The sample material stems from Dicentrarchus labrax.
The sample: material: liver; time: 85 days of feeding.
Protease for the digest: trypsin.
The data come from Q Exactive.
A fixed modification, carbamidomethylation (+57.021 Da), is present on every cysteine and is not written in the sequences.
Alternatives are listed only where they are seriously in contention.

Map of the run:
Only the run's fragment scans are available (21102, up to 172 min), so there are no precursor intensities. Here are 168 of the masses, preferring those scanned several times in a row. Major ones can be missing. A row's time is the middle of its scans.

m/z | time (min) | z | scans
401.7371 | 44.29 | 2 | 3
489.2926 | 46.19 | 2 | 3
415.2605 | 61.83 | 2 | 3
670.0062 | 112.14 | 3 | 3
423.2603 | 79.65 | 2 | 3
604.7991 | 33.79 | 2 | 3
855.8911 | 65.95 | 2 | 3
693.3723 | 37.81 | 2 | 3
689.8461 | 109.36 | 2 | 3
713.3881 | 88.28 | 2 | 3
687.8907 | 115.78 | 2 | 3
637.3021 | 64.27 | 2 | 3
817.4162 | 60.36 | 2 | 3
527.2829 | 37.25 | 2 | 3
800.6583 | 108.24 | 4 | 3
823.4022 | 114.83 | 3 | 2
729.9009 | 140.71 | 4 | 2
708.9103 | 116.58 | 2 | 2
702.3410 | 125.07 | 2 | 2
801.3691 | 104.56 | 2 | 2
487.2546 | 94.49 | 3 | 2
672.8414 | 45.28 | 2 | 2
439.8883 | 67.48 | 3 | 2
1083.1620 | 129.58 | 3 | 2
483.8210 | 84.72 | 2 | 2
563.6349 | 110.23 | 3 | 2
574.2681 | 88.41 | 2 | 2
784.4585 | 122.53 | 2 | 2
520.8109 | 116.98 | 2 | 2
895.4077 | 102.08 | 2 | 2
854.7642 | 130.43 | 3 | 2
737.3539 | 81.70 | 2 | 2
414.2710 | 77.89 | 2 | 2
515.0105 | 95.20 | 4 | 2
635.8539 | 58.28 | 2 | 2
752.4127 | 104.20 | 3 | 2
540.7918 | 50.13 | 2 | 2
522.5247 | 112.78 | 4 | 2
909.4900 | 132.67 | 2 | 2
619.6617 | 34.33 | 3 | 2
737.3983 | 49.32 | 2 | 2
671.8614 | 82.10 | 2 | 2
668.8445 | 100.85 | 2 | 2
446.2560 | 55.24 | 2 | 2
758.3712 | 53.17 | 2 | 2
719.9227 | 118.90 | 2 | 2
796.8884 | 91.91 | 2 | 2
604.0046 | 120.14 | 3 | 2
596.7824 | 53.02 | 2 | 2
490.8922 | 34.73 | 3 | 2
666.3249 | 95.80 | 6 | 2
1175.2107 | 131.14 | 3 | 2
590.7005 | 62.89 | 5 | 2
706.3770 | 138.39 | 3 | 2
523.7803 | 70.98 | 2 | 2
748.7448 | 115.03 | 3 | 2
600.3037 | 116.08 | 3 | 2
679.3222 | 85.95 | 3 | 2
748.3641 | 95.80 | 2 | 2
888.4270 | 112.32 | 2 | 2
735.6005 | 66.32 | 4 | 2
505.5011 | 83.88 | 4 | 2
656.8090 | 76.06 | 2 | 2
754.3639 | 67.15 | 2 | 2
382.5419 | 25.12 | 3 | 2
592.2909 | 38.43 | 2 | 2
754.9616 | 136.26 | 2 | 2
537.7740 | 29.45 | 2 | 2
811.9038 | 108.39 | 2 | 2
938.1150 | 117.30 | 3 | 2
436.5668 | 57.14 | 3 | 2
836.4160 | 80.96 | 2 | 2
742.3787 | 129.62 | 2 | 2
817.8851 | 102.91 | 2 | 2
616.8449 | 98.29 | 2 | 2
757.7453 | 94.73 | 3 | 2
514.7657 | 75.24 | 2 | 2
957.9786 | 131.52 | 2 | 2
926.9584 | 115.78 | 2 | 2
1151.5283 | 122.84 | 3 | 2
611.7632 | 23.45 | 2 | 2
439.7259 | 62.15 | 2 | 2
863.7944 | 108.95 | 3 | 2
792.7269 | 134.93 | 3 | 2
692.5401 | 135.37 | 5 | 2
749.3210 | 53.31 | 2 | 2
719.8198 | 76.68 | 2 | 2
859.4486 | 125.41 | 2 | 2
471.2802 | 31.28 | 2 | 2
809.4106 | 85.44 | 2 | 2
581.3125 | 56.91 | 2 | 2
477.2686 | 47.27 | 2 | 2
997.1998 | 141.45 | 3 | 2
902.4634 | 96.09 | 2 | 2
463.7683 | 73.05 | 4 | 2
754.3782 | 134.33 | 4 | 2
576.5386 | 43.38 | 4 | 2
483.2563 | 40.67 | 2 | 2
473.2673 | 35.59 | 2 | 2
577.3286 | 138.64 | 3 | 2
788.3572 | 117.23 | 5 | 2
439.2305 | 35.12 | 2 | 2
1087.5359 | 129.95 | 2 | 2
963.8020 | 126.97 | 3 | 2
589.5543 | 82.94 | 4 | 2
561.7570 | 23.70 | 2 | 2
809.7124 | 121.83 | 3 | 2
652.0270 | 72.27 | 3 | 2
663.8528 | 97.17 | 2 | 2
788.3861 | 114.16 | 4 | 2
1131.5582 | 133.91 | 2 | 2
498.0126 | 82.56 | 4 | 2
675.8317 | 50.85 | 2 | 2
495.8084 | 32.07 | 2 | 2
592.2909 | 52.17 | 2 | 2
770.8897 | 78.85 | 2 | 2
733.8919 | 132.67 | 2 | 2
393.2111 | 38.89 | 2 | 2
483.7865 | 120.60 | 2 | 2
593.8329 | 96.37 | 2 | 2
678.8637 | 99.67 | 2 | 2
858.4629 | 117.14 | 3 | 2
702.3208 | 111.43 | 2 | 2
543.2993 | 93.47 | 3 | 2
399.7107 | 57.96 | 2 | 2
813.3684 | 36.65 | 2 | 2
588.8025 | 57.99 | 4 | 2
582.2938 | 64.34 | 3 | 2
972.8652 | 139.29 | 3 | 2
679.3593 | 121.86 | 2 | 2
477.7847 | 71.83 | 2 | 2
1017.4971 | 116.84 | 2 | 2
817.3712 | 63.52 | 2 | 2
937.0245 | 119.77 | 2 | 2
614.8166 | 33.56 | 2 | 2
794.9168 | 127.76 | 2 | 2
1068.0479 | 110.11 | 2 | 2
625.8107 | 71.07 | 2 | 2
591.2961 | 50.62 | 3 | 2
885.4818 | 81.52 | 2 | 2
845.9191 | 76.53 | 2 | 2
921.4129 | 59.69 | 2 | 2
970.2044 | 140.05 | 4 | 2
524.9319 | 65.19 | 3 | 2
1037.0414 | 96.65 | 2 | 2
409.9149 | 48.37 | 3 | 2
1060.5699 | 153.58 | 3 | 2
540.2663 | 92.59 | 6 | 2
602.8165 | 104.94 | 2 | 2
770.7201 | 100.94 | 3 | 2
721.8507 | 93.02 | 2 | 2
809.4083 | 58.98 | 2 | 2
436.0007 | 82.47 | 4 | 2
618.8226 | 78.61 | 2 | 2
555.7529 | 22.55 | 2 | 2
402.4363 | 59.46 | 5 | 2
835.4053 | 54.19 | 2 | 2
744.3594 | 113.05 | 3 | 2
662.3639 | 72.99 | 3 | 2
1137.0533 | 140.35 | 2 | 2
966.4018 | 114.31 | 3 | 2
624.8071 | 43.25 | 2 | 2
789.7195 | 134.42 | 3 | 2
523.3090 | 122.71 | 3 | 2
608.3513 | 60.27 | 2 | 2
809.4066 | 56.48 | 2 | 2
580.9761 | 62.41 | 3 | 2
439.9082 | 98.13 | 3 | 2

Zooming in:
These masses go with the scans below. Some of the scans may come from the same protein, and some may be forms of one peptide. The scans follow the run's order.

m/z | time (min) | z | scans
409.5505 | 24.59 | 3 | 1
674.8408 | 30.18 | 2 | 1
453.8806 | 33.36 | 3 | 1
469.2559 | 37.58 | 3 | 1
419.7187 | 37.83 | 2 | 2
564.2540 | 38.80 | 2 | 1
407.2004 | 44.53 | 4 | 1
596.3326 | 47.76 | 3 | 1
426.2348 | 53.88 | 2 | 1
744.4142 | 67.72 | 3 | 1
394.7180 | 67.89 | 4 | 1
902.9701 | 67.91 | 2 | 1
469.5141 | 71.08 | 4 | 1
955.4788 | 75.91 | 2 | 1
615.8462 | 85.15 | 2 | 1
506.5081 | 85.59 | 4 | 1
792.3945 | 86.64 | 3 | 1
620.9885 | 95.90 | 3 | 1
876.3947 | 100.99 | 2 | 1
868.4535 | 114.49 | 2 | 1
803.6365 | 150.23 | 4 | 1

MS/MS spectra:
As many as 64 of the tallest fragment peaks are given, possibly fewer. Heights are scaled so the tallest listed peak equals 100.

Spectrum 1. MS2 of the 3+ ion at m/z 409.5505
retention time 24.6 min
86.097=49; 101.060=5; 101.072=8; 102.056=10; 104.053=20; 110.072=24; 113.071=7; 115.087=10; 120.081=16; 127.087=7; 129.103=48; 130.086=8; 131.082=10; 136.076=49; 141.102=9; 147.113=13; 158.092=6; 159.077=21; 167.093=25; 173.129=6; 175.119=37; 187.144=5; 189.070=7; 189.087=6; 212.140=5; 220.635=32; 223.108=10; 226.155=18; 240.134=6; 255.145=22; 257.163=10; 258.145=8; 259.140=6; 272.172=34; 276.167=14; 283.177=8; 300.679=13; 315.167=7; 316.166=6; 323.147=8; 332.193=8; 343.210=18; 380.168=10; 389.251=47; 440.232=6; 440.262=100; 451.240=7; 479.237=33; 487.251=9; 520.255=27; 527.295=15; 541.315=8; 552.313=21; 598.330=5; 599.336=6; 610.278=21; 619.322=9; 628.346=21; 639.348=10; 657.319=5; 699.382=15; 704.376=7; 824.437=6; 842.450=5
Peak labels: L/I immonium = 86.097, E immonium = 102.056, Y immonium = 136.076, y(1)-NH3 = 158.092, y(1) = 175.119, b(2)-H2O = 240.134, b(2) = 258.145, y(2)-NH3 = 259.140, y(2) = 276.167, y(3) = 389.251, b(5) = 487.251, y(4) = 552.313, y(5) = 639.348, b(7)-H2O = 657.319
Ranking:
* KETGATSYLTR (confidence 0.99)

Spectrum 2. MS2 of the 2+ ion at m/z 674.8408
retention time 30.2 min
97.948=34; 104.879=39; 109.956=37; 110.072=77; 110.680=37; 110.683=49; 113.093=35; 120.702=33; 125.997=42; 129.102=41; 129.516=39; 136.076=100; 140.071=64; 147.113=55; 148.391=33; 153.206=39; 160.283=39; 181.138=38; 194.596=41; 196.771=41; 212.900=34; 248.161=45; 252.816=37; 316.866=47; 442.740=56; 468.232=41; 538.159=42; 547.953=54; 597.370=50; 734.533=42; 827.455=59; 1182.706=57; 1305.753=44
Peak labels: H immonium = 110.072, y(1)-H2O = 129.102, Y immonium = 136.076, y(1) = 147.113, y(2) = 248.161, y(5) = 597.370, y(7) = 827.455
Ranking:
* QTYETEIHVTK (confidence 0.90)

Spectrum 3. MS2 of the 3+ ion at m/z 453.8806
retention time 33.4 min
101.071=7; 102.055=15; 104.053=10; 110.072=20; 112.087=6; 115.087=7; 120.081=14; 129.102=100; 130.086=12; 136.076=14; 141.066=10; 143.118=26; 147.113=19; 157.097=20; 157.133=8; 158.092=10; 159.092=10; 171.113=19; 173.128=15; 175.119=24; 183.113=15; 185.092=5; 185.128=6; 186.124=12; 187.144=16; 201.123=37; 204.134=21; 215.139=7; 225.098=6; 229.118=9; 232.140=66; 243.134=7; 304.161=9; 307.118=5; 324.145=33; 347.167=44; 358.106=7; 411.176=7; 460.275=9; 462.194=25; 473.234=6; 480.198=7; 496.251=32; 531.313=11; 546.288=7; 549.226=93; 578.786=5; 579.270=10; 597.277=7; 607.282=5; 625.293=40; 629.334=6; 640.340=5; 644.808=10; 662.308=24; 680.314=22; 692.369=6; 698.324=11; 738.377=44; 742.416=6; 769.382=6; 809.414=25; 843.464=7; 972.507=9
Peak labels: H immonium = 110.072, R-NH3 immonium = 112.087, y(1)-NH3 = 158.092, W immonium = 159.092, y(1) = 175.119, y(2) = 232.140, b(2) = 324.145, y(3) = 347.167, b(3) = 411.176, y(4) = 462.194, b(4)-H2O = 480.198, y(5) = 549.226, b(5)-H2O = 579.270, b(5) = 597.277, y(6) = 662.308, b(6)-H2O = 680.314, b(6) = 698.324
Ranking:
* WHSSVTISDDGR (confidence 0.99)
Looks chimeric with: GVEVETLRPGDGK, charge 3, m/z 452.91; its peaks: y(1) = 147.113, b(2) = 157.097, y(2) = 204.134, y(5) = 473.234, y(6) = 629.334, y(7) = 742.416, y(8) = 843.464, y(9) = 972.507

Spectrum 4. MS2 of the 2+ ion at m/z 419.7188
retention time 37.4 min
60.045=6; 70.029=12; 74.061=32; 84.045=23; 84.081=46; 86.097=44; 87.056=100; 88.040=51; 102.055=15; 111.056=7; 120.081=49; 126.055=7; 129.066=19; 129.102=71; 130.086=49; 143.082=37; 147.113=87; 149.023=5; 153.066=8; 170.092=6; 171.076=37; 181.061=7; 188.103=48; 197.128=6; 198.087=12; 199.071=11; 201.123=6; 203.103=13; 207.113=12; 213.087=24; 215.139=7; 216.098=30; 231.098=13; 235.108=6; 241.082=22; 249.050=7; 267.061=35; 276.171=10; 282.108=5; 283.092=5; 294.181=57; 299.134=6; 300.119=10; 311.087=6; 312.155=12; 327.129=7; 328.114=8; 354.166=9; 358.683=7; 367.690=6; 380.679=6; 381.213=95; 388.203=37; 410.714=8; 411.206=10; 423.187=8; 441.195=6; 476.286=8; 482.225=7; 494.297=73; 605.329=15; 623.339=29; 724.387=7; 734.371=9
Peak labels: S immonium = 60.045, T immonium = 74.061, E-H2O immonium = 84.045, K-NH3 immonium = 84.081, L/I immonium = 86.097, a(1) = 87.056, E immonium = 102.055, F immonium = 120.081, y(1)-H2O = 129.102, y(1)-NH3 = 130.086, y(1) = 147.113, a(2) = 188.103, b(2)-H2O = 198.087, b(2)-NH3 = 199.071, internal LS = 201.123, internal TE-CO = 203.103, internal SF-CO = 207.113, internal TE-H2O = 213.087, b(2) = 216.098, internal TE = 231.098, internal SF = 235.108, y(2)-H2O = 276.171, y(2) = 294.181, b(3)-H2O = 327.129, b(3)-NH3 = 328.114, y(3) = 381.213, prec-H2O++ = 410.714, prec-NH3++ = 411.206, b(4)-NH3 = 441.195, y(4)-H2O = 476.286, y(4) = 494.297, y(5)-H2O = 605.329, y(5) = 623.339, y(6) = 724.387
Ranking:
* NTELSFK (confidence 0.99)

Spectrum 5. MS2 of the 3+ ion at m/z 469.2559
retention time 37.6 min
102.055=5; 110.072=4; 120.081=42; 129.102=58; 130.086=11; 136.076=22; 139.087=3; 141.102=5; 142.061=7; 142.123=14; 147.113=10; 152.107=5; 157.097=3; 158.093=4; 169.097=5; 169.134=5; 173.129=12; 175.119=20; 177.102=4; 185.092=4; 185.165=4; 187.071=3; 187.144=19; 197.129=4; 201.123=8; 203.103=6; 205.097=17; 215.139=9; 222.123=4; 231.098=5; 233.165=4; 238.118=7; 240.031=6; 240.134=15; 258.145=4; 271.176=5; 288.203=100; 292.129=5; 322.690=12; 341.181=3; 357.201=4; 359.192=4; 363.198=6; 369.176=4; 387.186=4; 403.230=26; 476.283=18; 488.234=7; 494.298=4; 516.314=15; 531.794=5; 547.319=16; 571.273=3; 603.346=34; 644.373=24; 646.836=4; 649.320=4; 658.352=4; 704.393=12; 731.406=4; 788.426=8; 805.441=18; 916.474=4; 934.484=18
Peak labels: E immonium = 102.055, y(1)-NH3 = 158.093, internal SL-CO = 173.129, y(1) = 175.119, internal TT-H2O = 185.092, a(2) = 187.144, b(2)-H2O = 197.129, internal SL = 201.123, internal TT = 203.103, b(2) = 215.139, internal TE = 231.098, internal EK-H2O = 240.134, internal EK = 258.145, y(2)-NH3 = 271.176, y(2) = 288.203, internal TEK-H2O = 341.181, internal TEK = 359.192, internal EKE-H2O = 369.176, internal EKE = 387.186, y(3) = 403.230, internal TEKE = 488.234, y(4) = 516.314, y(9)++ = 531.794, y(5) = 603.346, y(11)++ = 646.836, y(6) = 704.393, y(7) = 805.441, y(8)-H2O = 916.474, y(8) = 934.484
Ranking:
* LTEKETTSLDLR (confidence 0.99)

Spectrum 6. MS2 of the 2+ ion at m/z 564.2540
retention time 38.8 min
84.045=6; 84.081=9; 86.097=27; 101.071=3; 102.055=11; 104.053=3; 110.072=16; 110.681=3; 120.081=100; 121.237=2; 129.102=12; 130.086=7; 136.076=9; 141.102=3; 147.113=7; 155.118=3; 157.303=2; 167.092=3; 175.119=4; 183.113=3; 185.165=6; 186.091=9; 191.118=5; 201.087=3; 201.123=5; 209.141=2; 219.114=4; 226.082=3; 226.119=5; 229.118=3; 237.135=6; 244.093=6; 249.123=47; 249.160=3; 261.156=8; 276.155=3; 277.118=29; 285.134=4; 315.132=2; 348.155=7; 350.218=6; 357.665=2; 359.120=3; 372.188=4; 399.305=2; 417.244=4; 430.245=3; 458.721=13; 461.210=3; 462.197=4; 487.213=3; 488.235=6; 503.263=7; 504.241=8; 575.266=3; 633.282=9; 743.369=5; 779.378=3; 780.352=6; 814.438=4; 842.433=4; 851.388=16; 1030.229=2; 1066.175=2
Peak labels: E-H2O immonium = 84.045, K-NH3 immonium = 84.081, E immonium = 102.055, F immonium = 120.081, y(1)-H2O = 129.102, y(1)-NH3 = 130.086, y(1) = 147.113, internal AF-CO = 191.118, internal EA = 201.087, internal AF = 219.114, internal EN-H2O = 226.082, internal EN = 244.093, a(2) = 249.123, y(2) = 261.156, b(2) = 277.118, b(3) = 348.155, y(3)-H2O = 372.188, internal AFEN = 462.197, y(4)-NH3 = 487.213, y(4) = 504.241, y(5) = 633.282, y(6) = 780.352, y(7) = 851.388
Ranking:
* FEAFENENK (confidence 0.99)

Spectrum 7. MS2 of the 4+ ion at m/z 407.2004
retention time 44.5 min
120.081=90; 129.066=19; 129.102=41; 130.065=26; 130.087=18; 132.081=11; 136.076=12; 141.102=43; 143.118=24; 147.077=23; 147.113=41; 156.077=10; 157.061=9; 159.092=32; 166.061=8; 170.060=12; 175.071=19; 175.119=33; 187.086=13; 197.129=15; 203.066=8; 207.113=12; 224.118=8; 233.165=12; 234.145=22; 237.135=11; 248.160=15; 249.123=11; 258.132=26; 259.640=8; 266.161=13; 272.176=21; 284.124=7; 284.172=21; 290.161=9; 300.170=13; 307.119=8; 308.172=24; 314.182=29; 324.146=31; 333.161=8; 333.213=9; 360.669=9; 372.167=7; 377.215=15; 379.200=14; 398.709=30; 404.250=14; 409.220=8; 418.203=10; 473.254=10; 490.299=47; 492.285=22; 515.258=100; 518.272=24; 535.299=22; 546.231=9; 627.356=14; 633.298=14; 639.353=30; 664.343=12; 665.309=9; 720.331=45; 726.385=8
Peak labels: F immonium = 120.081, y(1)-H2O = 129.102, y(1)-NH3 = 130.087, a(2) = 143.118, y(1) = 147.113, W immonium = 159.092, y(4)++ = 259.640, y(2)-H2O = 266.161, y(2) = 284.172, b(3)-H2O = 290.161, b(3) = 308.172, b(6)++ = 333.161, y(6)++ = 360.669, internal SFH = 372.167, y(4) = 518.272, y(5) = 633.298, b(6) = 665.309, y(6) = 720.331
Ranking:
* AVHWNGQISDSFHK (confidence 0.99)

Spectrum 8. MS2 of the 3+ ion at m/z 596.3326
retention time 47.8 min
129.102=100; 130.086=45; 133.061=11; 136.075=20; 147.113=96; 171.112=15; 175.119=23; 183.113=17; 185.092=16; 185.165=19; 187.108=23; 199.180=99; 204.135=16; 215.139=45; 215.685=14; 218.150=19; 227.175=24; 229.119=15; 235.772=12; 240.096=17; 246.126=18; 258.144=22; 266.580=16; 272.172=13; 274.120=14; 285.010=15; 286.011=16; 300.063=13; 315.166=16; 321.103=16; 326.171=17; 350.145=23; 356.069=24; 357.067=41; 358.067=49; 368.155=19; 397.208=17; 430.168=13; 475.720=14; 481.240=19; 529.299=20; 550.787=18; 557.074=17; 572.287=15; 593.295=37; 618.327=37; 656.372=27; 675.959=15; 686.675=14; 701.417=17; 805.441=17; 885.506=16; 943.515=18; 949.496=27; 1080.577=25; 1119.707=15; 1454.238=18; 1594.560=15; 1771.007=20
Peak labels: none made
Ranking: no confident match

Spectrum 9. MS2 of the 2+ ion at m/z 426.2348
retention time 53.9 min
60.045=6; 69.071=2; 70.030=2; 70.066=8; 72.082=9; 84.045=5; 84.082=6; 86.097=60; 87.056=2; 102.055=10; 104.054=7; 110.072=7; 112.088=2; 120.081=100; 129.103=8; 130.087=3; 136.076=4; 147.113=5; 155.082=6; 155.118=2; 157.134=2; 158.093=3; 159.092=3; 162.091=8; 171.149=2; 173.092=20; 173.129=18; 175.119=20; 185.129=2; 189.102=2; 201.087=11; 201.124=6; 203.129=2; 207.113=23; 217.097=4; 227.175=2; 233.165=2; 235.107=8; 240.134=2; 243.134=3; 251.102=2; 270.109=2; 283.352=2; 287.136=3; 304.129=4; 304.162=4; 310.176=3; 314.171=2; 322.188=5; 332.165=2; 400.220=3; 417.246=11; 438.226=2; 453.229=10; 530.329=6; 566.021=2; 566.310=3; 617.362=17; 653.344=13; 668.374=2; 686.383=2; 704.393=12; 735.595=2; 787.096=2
Peak labels: S immonium = 60.045, E-H2O immonium = 84.045, L/I immonium = 86.097, E immonium = 102.055, R-NH3 immonium = 112.088, F immonium = 120.081, y(1)-NH3 = 158.093, internal SL-CO = 173.129, y(1) = 175.119, internal SL = 201.124, a(2) = 207.113, b(2)-H2O = 217.097, internal LL = 227.175, b(2) = 235.107, internal LE = 243.134, y(2)-NH3 = 287.136, b(3)-H2O = 304.129, y(2) = 304.162, y(3)-NH3 = 400.220, y(3) = 417.246, y(4) = 530.329, y(5) = 617.362, y(6)-H2O = 686.383, y(6) = 704.393
Ranking:
* FSSLLER (confidence 0.99)

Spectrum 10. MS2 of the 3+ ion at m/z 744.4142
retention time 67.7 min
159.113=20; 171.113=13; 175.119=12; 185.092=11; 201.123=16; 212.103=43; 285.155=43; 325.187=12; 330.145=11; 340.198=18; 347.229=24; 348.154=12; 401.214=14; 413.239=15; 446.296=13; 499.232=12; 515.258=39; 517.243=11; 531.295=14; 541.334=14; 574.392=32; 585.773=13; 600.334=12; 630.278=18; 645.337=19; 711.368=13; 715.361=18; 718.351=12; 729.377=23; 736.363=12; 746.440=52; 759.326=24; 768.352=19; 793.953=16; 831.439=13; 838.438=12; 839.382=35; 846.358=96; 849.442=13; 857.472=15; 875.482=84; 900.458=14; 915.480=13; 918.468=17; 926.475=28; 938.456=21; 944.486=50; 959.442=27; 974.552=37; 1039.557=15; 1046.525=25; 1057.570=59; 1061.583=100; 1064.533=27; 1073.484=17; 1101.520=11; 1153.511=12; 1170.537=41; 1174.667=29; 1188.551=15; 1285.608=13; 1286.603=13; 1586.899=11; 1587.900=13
Peak labels: b(2) = 171.113, internal IS = 201.123, b(3) = 285.155, y(3) = 347.229, internal PTTI = 413.239, y(4) = 446.296, b(5)-H2O = 499.232, b(5) = 517.243, y(10)++ = 531.295, y(5) = 574.392, b(6) = 645.337, y(7) = 746.440, y(15)++ = 793.953, y(8)-H2O = 857.472, y(8) = 875.482, b(9)-H2O = 926.475, b(9) = 944.486, y(9) = 974.552, b(10)-H2O = 1039.557, b(10) = 1057.570, y(10) = 1061.583, y(11) = 1174.667, y(15) = 1586.899, y(15) M+1 = 1587.900
Ranking:
* IGNMTKPTTIISVEGDKVTVK (confidence 0.99)

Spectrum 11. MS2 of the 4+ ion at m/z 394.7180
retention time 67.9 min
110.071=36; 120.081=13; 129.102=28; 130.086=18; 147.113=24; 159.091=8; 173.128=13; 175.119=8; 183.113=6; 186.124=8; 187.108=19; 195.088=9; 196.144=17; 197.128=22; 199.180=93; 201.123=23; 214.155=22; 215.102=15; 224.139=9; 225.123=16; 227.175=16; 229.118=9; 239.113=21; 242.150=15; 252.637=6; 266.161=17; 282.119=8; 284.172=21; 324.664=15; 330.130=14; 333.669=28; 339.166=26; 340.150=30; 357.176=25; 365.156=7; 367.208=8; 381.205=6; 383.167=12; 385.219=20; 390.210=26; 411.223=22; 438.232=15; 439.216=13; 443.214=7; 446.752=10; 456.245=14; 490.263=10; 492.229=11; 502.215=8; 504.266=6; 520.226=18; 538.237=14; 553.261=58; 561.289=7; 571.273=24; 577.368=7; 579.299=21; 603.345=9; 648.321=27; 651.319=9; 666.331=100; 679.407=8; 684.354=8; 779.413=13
Peak labels: H immonium = 110.071, y(1)-H2O = 129.102, y(1)-NH3 = 130.086, y(1) = 147.113, internal IS-CO = 173.128, internal IS-H2O = 183.113, internal DV-CO = 187.108, internal GH = 195.088, internal IL-CO = 199.180, internal IS = 201.123, a(2) = 214.155, internal DV = 215.102, b(2)-H2O = 224.139, b(2)-NH3 = 225.123, internal IL = 227.175, internal LD = 229.118, internal HT = 239.113, b(2) = 242.150, y(4)-H2O++ = 252.637, y(2)-H2O = 266.161, internal SGH = 282.119, y(2) = 284.172, y(6)-H2O++ = 324.664, internal DVD = 330.130, y(6)++ = 333.669, b(3)-H2O = 339.166, b(3)-NH3 = 340.150, b(3) = 357.176, y(3)-H2O = 367.208, y(7)-H2O++ = 381.205, internal SGHT = 383.167, y(3) = 385.219, y(7)++ = 390.210, b(4)-H2O = 438.232, b(4)-NH3 = 439.216, internal LDVD = 443.214, y(8)++ = 446.752, b(4) = 456.245, y(4)-H2O = 504.266, b(5)-H2O = 553.261, y(5)-H2O = 561.289, b(5) = 571.273, y(5) = 579.299, y(6)-H2O = 648.321, y(6) = 666.331, b(6) = 684.354, y(7) = 779.413
Ranking:
* QLDVDILISGHTHK (confidence 0.99)

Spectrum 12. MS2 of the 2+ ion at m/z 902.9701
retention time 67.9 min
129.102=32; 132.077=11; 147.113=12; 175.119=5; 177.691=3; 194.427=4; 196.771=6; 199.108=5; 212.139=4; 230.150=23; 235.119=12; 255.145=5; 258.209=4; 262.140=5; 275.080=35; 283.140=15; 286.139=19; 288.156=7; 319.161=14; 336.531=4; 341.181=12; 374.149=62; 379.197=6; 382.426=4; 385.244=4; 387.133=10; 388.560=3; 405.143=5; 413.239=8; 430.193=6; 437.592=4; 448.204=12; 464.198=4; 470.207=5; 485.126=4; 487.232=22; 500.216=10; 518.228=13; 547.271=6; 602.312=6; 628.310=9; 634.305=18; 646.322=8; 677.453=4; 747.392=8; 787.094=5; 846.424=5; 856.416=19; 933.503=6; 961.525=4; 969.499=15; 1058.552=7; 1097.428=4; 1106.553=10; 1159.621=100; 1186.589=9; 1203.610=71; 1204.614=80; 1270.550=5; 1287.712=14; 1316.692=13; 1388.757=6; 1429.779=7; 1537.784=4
Peak labels: y(1)-H2O = 129.102, y(1) = 147.113, y(2) = 262.140, b(3) = 286.139, y(3) = 319.161, internal GN[Deamidated]MT = 405.143, internal PTTI = 413.239, y(4)-H2O = 430.193, y(4) = 448.204, b(5)-H2O = 500.216, b(5) = 518.228, y(5) = 547.271, b(6)-H2O = 628.310, y(6) = 634.305, b(6) = 646.322, y(7) = 747.392, y(16)++ = 846.424, y(9) = 961.525, b(10) = 1058.552, y(11) = 1159.621, y(12) = 1287.712, y(13) = 1388.757
Ranking:
* IGN[Deamidated]MTKPTTIISVEGDK (confidence 0.95)

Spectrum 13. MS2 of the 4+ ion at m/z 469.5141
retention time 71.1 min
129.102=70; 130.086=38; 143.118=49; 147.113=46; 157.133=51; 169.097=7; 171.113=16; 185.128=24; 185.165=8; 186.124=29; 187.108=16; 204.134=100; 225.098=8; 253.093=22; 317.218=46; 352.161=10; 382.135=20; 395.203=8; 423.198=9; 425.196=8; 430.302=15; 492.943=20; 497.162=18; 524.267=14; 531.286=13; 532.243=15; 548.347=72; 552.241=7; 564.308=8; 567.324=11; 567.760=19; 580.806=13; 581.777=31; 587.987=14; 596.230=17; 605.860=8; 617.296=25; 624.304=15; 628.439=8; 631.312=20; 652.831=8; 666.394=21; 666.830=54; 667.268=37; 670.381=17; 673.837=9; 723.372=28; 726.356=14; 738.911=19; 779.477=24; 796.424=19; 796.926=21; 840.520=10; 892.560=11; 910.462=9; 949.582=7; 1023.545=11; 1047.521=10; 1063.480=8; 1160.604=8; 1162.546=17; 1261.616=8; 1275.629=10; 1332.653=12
Peak labels: y(1)-H2O = 129.102, y(1)-NH3 = 130.086, internal AV-CO = 143.118, y(1) = 147.113, a(2) = 157.133, internal AV = 171.113, b(2) = 185.128, y(2)-H2O = 186.124, y(2)-NH3 = 187.108, y(2) = 204.134, internal DH-CO = 225.098, internal DH = 253.093, y(3) = 317.218, internal VDH = 352.161, internal DHE = 382.135, internal AVDH = 423.198, y(4) = 430.302, y(13)+++ = 492.943, internal DHED = 497.162, y(14)+++ = 531.286, y(10)++ = 548.347, y(15)+++ = 564.308, y(16)+++ = 587.987, y(11)++ = 605.860, b(11)++ = 624.304, y(6) = 628.439, y(12)++ = 670.381, b(12)++ = 673.837, b(13)++ = 723.372, y(13)++ = 738.911, y(14)++ = 796.424, y(14)++ M+1 = 796.926, y(8) = 840.520
Ranking:
* LAVDHEDVRPDVVILGK (confidence 0.99)

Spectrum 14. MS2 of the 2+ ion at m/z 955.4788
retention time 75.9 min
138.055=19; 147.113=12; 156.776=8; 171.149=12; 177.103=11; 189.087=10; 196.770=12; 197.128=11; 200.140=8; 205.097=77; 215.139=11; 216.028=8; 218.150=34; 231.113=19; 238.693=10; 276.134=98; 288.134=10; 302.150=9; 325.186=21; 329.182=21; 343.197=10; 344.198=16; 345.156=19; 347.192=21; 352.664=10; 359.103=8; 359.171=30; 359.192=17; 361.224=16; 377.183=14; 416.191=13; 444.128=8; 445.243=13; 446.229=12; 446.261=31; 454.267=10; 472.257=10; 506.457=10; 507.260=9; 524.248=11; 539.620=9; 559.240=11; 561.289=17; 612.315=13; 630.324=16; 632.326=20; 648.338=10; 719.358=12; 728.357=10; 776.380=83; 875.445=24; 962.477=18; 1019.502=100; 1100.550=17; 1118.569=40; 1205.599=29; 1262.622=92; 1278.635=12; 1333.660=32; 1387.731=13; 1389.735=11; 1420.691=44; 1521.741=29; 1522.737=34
Peak labels: y(1) = 147.113, a(2) = 177.103, internal TS = 189.087, internal LT-H2O = 197.128, y(2)-H2O = 200.140, b(2) = 205.097, internal LT = 215.139, y(2) = 218.150, b(3) = 276.134, y(3)-H2O = 329.182, internal GALT = 343.197, y(3) = 347.192, y(4) = 446.261, b(5)-H2O = 472.257, y(5) = 561.289, b(7)-H2O = 630.324, y(6) = 632.326, b(7) = 648.338, y(7) = 719.358, y(8) = 776.380, y(9) = 875.445, y(10) = 962.477, y(11) = 1019.502, y(12)-H2O = 1100.550, y(12) = 1118.569, y(13) = 1205.599, y(14) = 1262.622, b(15) = 1278.635, y(15) = 1333.660, y(16) = 1420.691, y(17) = 1521.741, y(17) M+1 = 1522.737
Ranking:
* FGALTSAGSVGSVGSADVEAK (confidence 0.99)

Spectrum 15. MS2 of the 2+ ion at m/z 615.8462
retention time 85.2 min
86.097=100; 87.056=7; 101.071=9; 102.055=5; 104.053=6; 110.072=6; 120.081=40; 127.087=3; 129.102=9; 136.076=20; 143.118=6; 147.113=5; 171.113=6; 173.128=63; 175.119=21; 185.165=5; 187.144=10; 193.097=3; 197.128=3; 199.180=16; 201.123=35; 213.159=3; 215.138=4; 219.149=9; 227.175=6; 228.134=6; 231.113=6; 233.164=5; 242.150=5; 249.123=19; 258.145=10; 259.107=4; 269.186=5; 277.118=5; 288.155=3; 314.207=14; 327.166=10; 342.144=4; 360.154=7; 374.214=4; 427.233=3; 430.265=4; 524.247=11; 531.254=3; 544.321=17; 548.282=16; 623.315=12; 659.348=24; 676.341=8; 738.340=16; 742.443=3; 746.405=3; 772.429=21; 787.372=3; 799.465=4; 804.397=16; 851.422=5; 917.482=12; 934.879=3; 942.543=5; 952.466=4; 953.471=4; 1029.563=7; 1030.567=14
Peak labels: L/I immonium = 86.097, Q immonium = 101.071, E immonium = 102.055, F immonium = 120.081, a(2) = 173.128, y(1) = 175.119, internal IL-CO = 199.180, b(2) = 201.123, internal IL = 227.175, internal LQ = 242.150, b(3) = 314.207, y(4)-NH3 = 531.254, y(4) = 548.282, y(5) = 676.341, y(6)-NH3 = 787.372, y(6) = 804.397, y(7) = 917.482, y(8) = 1030.567
Ranking:
* SILLQQPFER (confidence 0.99)
Looks chimeric with: EFTIDVGYER, charge 2, m/z 614.80; its peaks: b(2) = 277.118, y(4) = 524.247, y(5) = 623.315, y(6) = 738.340, y(7) = 851.422, y(8) = 952.466

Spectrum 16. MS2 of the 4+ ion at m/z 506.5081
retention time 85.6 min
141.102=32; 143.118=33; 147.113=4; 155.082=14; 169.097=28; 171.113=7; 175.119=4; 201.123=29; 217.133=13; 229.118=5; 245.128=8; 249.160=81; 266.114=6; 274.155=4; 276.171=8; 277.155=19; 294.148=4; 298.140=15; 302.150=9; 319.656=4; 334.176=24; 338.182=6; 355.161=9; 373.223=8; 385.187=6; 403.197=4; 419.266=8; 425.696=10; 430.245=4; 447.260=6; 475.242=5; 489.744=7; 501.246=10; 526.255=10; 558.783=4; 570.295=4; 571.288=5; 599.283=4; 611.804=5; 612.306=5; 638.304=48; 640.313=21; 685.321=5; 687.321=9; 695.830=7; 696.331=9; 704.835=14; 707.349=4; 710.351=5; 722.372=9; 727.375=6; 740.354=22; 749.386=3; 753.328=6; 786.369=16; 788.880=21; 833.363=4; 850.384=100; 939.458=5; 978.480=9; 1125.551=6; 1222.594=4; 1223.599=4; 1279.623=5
Peak labels: internal PA-CO = 141.102, internal LG-CO = 143.118, internal GP = 155.082, internal PA = 169.097, internal LG = 171.113, internal PF-CO = 217.133, internal PF = 245.128, a(2) = 249.160, internal FK = 276.171, b(2) = 277.155, internal PAE = 298.140, internal GPF = 302.150, y(4)++ = 319.656, b(3) = 334.176, y(2) = 338.182, internal PAEG = 355.161, internal PFK = 373.223, a(4) = 419.266, y(6)++ = 425.696, internal GPFK = 430.245, b(4) = 447.260, y(7)++ = 489.744, y(3) = 501.246, y(13)+++ = 526.255, internal PAEGPF = 599.283, y(9)++ = 611.804, y(9)++ M+1 = 612.306, y(4) = 638.304, y(10)++ = 640.313, y(11)-H2O++ = 695.830, y(11)-H2O++ M+1 = 696.331, y(11)++ = 704.835, y(12)++ = 740.354, y(5) = 753.328, y(13)++ = 788.880, y(6)-NH3 = 833.363, y(6) = 850.384, y(7) = 978.480, y(8) = 1125.551, y(9) = 1222.594, y(9) M+1 = 1223.599, y(10) = 1279.623
Ranking:
* YLGLPAEGPFKPDHYRY (confidence 0.99)

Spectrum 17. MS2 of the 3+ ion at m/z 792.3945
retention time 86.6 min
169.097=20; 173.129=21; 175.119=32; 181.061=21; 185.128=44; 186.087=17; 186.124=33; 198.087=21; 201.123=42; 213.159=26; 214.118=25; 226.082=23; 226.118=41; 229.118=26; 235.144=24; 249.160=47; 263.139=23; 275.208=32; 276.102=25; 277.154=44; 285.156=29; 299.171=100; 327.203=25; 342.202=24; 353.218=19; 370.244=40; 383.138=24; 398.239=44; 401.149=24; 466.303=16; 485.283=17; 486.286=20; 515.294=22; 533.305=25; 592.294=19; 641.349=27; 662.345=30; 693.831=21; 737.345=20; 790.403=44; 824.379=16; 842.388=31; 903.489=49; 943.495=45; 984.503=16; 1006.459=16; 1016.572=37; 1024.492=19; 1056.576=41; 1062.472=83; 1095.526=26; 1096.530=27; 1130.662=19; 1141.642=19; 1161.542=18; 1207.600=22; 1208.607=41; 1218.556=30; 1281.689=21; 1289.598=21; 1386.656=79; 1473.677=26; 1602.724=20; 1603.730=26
Peak labels: b(2) = 185.128, internal GVG = 214.118, internal PAG = 226.118, y(2) = 275.208, internal ANV = 285.156, b(3) = 299.171, internal NVL = 327.203, a(4) = 370.244, b(4) = 398.239, y(5) = 592.294, y(13)++ = 693.831, y(14)++ = 737.345, y(7)-H2O = 824.379, y(7) = 842.388, y(9) = 1062.472, y(10) = 1161.542, y(11) = 1218.556, y(12) = 1289.598, y(13) = 1386.656, y(14) = 1473.677, y(15) = 1602.724, y(15) M+1 = 1603.730
Ranking:
* IANVLYVESPAGVGYSYSDDKK (confidence 0.99)

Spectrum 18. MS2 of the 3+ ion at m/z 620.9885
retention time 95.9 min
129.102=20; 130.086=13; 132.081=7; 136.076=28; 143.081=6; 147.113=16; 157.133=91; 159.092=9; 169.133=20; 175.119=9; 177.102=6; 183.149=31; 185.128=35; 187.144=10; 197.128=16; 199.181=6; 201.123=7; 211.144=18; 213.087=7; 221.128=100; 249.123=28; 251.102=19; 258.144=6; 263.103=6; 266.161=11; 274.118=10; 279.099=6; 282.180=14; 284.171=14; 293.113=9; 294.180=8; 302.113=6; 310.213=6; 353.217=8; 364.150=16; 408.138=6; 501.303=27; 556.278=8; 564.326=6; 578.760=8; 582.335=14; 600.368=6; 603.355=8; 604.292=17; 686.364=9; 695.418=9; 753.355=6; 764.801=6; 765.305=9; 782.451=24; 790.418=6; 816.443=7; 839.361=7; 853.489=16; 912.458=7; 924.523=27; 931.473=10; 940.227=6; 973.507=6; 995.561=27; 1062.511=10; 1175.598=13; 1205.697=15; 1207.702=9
Peak labels: y(1)-H2O = 129.102, y(1)-NH3 = 130.086, Y immonium = 136.076, y(1) = 147.113, a(2) = 221.128, b(2) = 249.123, y(2)-H2O = 266.161, internal PIA = 282.180, y(2) = 284.171, internal PIAA = 353.217, b(3) = 364.150, internal DYE = 408.138, y(5) = 582.335, y(12)++ = 603.355, y(6) = 695.418, y(7) = 782.451, y(8) = 853.489, y(9) = 924.523, y(10) = 995.561, y(12) = 1205.697
Ranking:
* TFDYEPIAAASLAQVHK (confidence 0.99)

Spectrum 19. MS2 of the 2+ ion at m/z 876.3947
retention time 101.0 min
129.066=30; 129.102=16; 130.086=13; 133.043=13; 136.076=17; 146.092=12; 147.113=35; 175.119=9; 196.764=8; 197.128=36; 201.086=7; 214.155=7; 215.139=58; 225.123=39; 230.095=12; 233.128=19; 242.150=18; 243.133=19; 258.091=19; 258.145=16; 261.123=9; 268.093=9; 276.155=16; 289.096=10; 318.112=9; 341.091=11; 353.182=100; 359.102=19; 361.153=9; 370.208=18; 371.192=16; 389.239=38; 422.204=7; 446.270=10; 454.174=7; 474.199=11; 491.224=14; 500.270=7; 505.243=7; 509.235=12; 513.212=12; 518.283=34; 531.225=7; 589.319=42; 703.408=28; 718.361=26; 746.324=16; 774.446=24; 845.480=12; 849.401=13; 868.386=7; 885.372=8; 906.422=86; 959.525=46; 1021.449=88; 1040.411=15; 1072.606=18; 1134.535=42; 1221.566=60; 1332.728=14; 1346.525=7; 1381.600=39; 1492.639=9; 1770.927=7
Peak labels: y(1)-H2O = 129.102, y(1)-NH3 = 130.086, C(cam) immonium = 133.043, y(1) = 147.113, internal EA = 201.086, internal LQ-CO = 214.155, a(2) = 215.139, b(2)-H2O = 225.123, internal LQ = 242.150, b(2) = 243.133, y(2)-H2O = 258.145, y(2) = 276.155, internal QC = 289.096, internal GME = 318.112, b(3)-H2O = 353.182, internal CSL = 361.153, b(3) = 371.192, y(3) = 389.239, y(4)-H2O = 500.270, b(4)-H2O = 513.212, y(4) = 518.283, b(4) = 531.225, y(5) = 589.319, y(6) = 718.361, y(13)-H2O++ = 746.324, y(7) = 849.401, b(8)-H2O = 885.372, y(8) = 906.422, y(9) = 1021.449, y(10) = 1134.535, y(11) = 1221.566, b(12)-NH3 = 1346.525, y(12) = 1381.600, y(13)-NH3 = 1492.639
Ranking:
* ELQCSLDGMEAELEK (confidence 0.99)

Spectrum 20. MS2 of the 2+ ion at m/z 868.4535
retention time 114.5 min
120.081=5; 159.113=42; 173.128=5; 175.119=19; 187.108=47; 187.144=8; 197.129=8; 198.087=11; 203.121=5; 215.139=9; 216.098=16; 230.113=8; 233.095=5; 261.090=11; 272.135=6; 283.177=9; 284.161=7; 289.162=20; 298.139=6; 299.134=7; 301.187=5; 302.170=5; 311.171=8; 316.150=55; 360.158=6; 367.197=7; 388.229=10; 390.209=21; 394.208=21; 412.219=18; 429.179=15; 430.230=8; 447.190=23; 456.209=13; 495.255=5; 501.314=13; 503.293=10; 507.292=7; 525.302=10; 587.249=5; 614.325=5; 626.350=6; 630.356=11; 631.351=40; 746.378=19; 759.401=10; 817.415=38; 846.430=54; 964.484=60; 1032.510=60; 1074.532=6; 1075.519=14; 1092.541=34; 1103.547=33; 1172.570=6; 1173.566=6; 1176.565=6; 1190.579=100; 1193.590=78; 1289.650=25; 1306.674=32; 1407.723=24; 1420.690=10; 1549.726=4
Peak labels: F immonium = 120.081, y(1) = 175.119, internal LT-CO = 187.144, internal LT-H2O = 197.129, b(3)-H2O = 198.087, internal LT = 215.139, b(3) = 216.098, internal TQ = 230.113, y(2)-NH3 = 272.135, internal SLT-H2O = 284.161, y(2) = 289.162, internal SLT = 302.170, b(4)-H2O = 311.171, y(3) = 390.209, b(5)-H2O = 412.219, b(5) = 430.230, y(4) = 503.293, b(6)-H2O = 525.302, y(5)-NH3 = 614.325, b(7)-H2O = 626.350, y(5) = 631.351, y(6) = 746.378, y(7) = 817.415, y(8) = 964.484, y(9)-H2O = 1074.532, y(9)-NH3 = 1075.519, y(9) = 1092.541, y(10)-NH3 = 1176.565, y(10) = 1193.590, y(11)-NH3 = 1289.650, y(11) = 1306.674, y(12) = 1407.723
Ranking:
* AGSLTLTQFADQITNR (confidence 0.99)

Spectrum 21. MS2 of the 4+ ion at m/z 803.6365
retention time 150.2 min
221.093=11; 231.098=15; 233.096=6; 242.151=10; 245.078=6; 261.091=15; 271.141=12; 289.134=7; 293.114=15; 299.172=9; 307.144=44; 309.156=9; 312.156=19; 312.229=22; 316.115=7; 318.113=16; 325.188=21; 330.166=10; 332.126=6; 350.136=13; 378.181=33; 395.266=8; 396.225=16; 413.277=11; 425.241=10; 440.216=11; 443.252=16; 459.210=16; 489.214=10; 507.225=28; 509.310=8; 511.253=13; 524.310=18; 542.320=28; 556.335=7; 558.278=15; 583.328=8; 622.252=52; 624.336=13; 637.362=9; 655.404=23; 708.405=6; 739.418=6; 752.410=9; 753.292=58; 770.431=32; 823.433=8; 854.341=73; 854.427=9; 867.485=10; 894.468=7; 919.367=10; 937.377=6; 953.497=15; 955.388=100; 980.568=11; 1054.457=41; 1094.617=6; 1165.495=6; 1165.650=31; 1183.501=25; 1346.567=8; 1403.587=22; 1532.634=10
Peak labels: internal GY = 221.093, internal TE = 231.098, internal TM = 233.096, internal LQ = 242.151, internal DE = 245.078, internal ME = 261.091, internal QAA = 271.141, y(2)-H2O = 289.134, internal YE = 293.114, internal INA = 299.172, y(2) = 307.144, internal VTE-H2O = 312.156, b(3) = 312.229, internal DEA = 316.115, internal MEG = 318.113, internal PIN = 325.188, internal VTE = 330.166, internal AME = 332.126, internal EGY = 350.136, y(3) = 378.181, b(4)-H2O = 395.266, internal PINA = 396.225, b(4) = 413.277, internal DPIN = 440.216, internal IVTE = 443.252, internal TEID = 459.210, y(4)-H2O = 489.214, y(4) = 507.225, internal PINAL = 509.310, b(5)-H2O = 524.310, b(5) = 542.320, y(5) = 622.252, b(6) = 655.404, y(6) = 753.292, b(7) = 770.431, y(7) = 854.341, b(8) = 867.485, y(8)-H2O = 937.377, y(8) = 955.388, b(9) = 980.568, y(9) = 1054.457, b(10) = 1094.617, y(10)-H2O = 1165.495, b(11) = 1165.650, y(10) = 1183.501, y(11) = 1346.567, y(12) = 1403.587, y(13) = 1532.634
Ranking:
* VIVTEIDPINALQAAMEGYEVTTMDEACK (confidence 0.99)

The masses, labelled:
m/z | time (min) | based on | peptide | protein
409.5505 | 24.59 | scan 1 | KETGATSYLTR | tpp2
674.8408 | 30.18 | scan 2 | QTYETEIHVTK | Desmoplakin a (A0A8C4HWH1)
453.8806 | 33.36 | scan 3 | WHSSVTISDDGR | Prolyl endopeptidase (A0A8P4K7C4)
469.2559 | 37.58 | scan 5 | LTEKETTSLDLR | Desmoplakin a (A0A8C4HWH1)
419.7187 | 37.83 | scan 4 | NTELSFK | Cellular retinoic acid-binding protein 1 (A0A8C4EBW9)
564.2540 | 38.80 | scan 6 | FEAFENENK | vps29
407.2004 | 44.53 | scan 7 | AVHWNGQISDSFHK | Desmoplakin a (A0A8C4HWH1)
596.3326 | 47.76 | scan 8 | unknown | -
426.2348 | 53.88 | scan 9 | FSSLLER | tpp2
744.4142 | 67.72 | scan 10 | IGNMTKPTTIISVEGDKVTVK | Cellular retinoic acid-binding protein 1 (A0A8C4EBW9)
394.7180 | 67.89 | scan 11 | QLDVDILISGHTHK | vps29
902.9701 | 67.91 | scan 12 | IGN[Deamidated]MTKPTTIISVEGDK | Cellular retinoic acid-binding protein 1 (A0A8C4EBW9)
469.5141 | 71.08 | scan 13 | LAVDHEDVRPDVVILGK | oat
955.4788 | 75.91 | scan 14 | FGALTSAGSVGSVGSADVEAK | sarnp
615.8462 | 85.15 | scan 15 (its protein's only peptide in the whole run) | SILLQQPFER | snta1 (rests on one peptide)
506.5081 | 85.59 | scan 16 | YLGLPAEGPFKPDHYRY | ahcy
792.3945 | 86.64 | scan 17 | IANVLYVESPAGVGYSYSDDKK | Carboxypeptidase (A0A8C4EZM3)
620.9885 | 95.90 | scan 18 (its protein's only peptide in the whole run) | TFDYEPIAAASLAQVHK | adck5 (rests on one peptide)
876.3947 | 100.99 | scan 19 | ELQCSLDGMEAELEK | Desmoplakin a (A0A8C4HWH1)
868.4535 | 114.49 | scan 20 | AGSLTLTQFADQITNR | Desmoplakin a (A0A8C4HWH1)
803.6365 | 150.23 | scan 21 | VIVTEIDPINALQAAMEGYEVTTMDEACK | ahcy

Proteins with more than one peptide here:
- Scans 1 and 9: 2 peptides of Tripeptidyl-peptidase 2 (tpp2, A0A8C4GJ14). These scans cover residues 19-29 and 730-736 of its 1297 residues.
- Scans 2, 5, 7, 19 and 20: 5 peptides of Desmoplakin a (LOC127373778, A0A8C4HWH1). These scans cover residues 800-811, 844-857, 1217-1227, 1414-1428 and 2397-2412 of its 2716 residues.
- Scans 4, 10 and 12: 3 peptides of Cellular retinoic acid-binding protein 1 (A0A8C4EBW9). These scans cover residues 91-111 and 118-124 of its 191 residues.
- Scans 6 and 11: 2 peptides of Vacuolar protein sorting-associated protein 29 (vps29, A0A8C4DTS8). These scans cover residues 105-127 of its 182 residues.
- Scans 16 and 21: 2 peptides of adenosylhomocysteinase (ahcy, A0A8C4GPH7). These scans cover residues 240-268 and 417-433 of its 433 residues.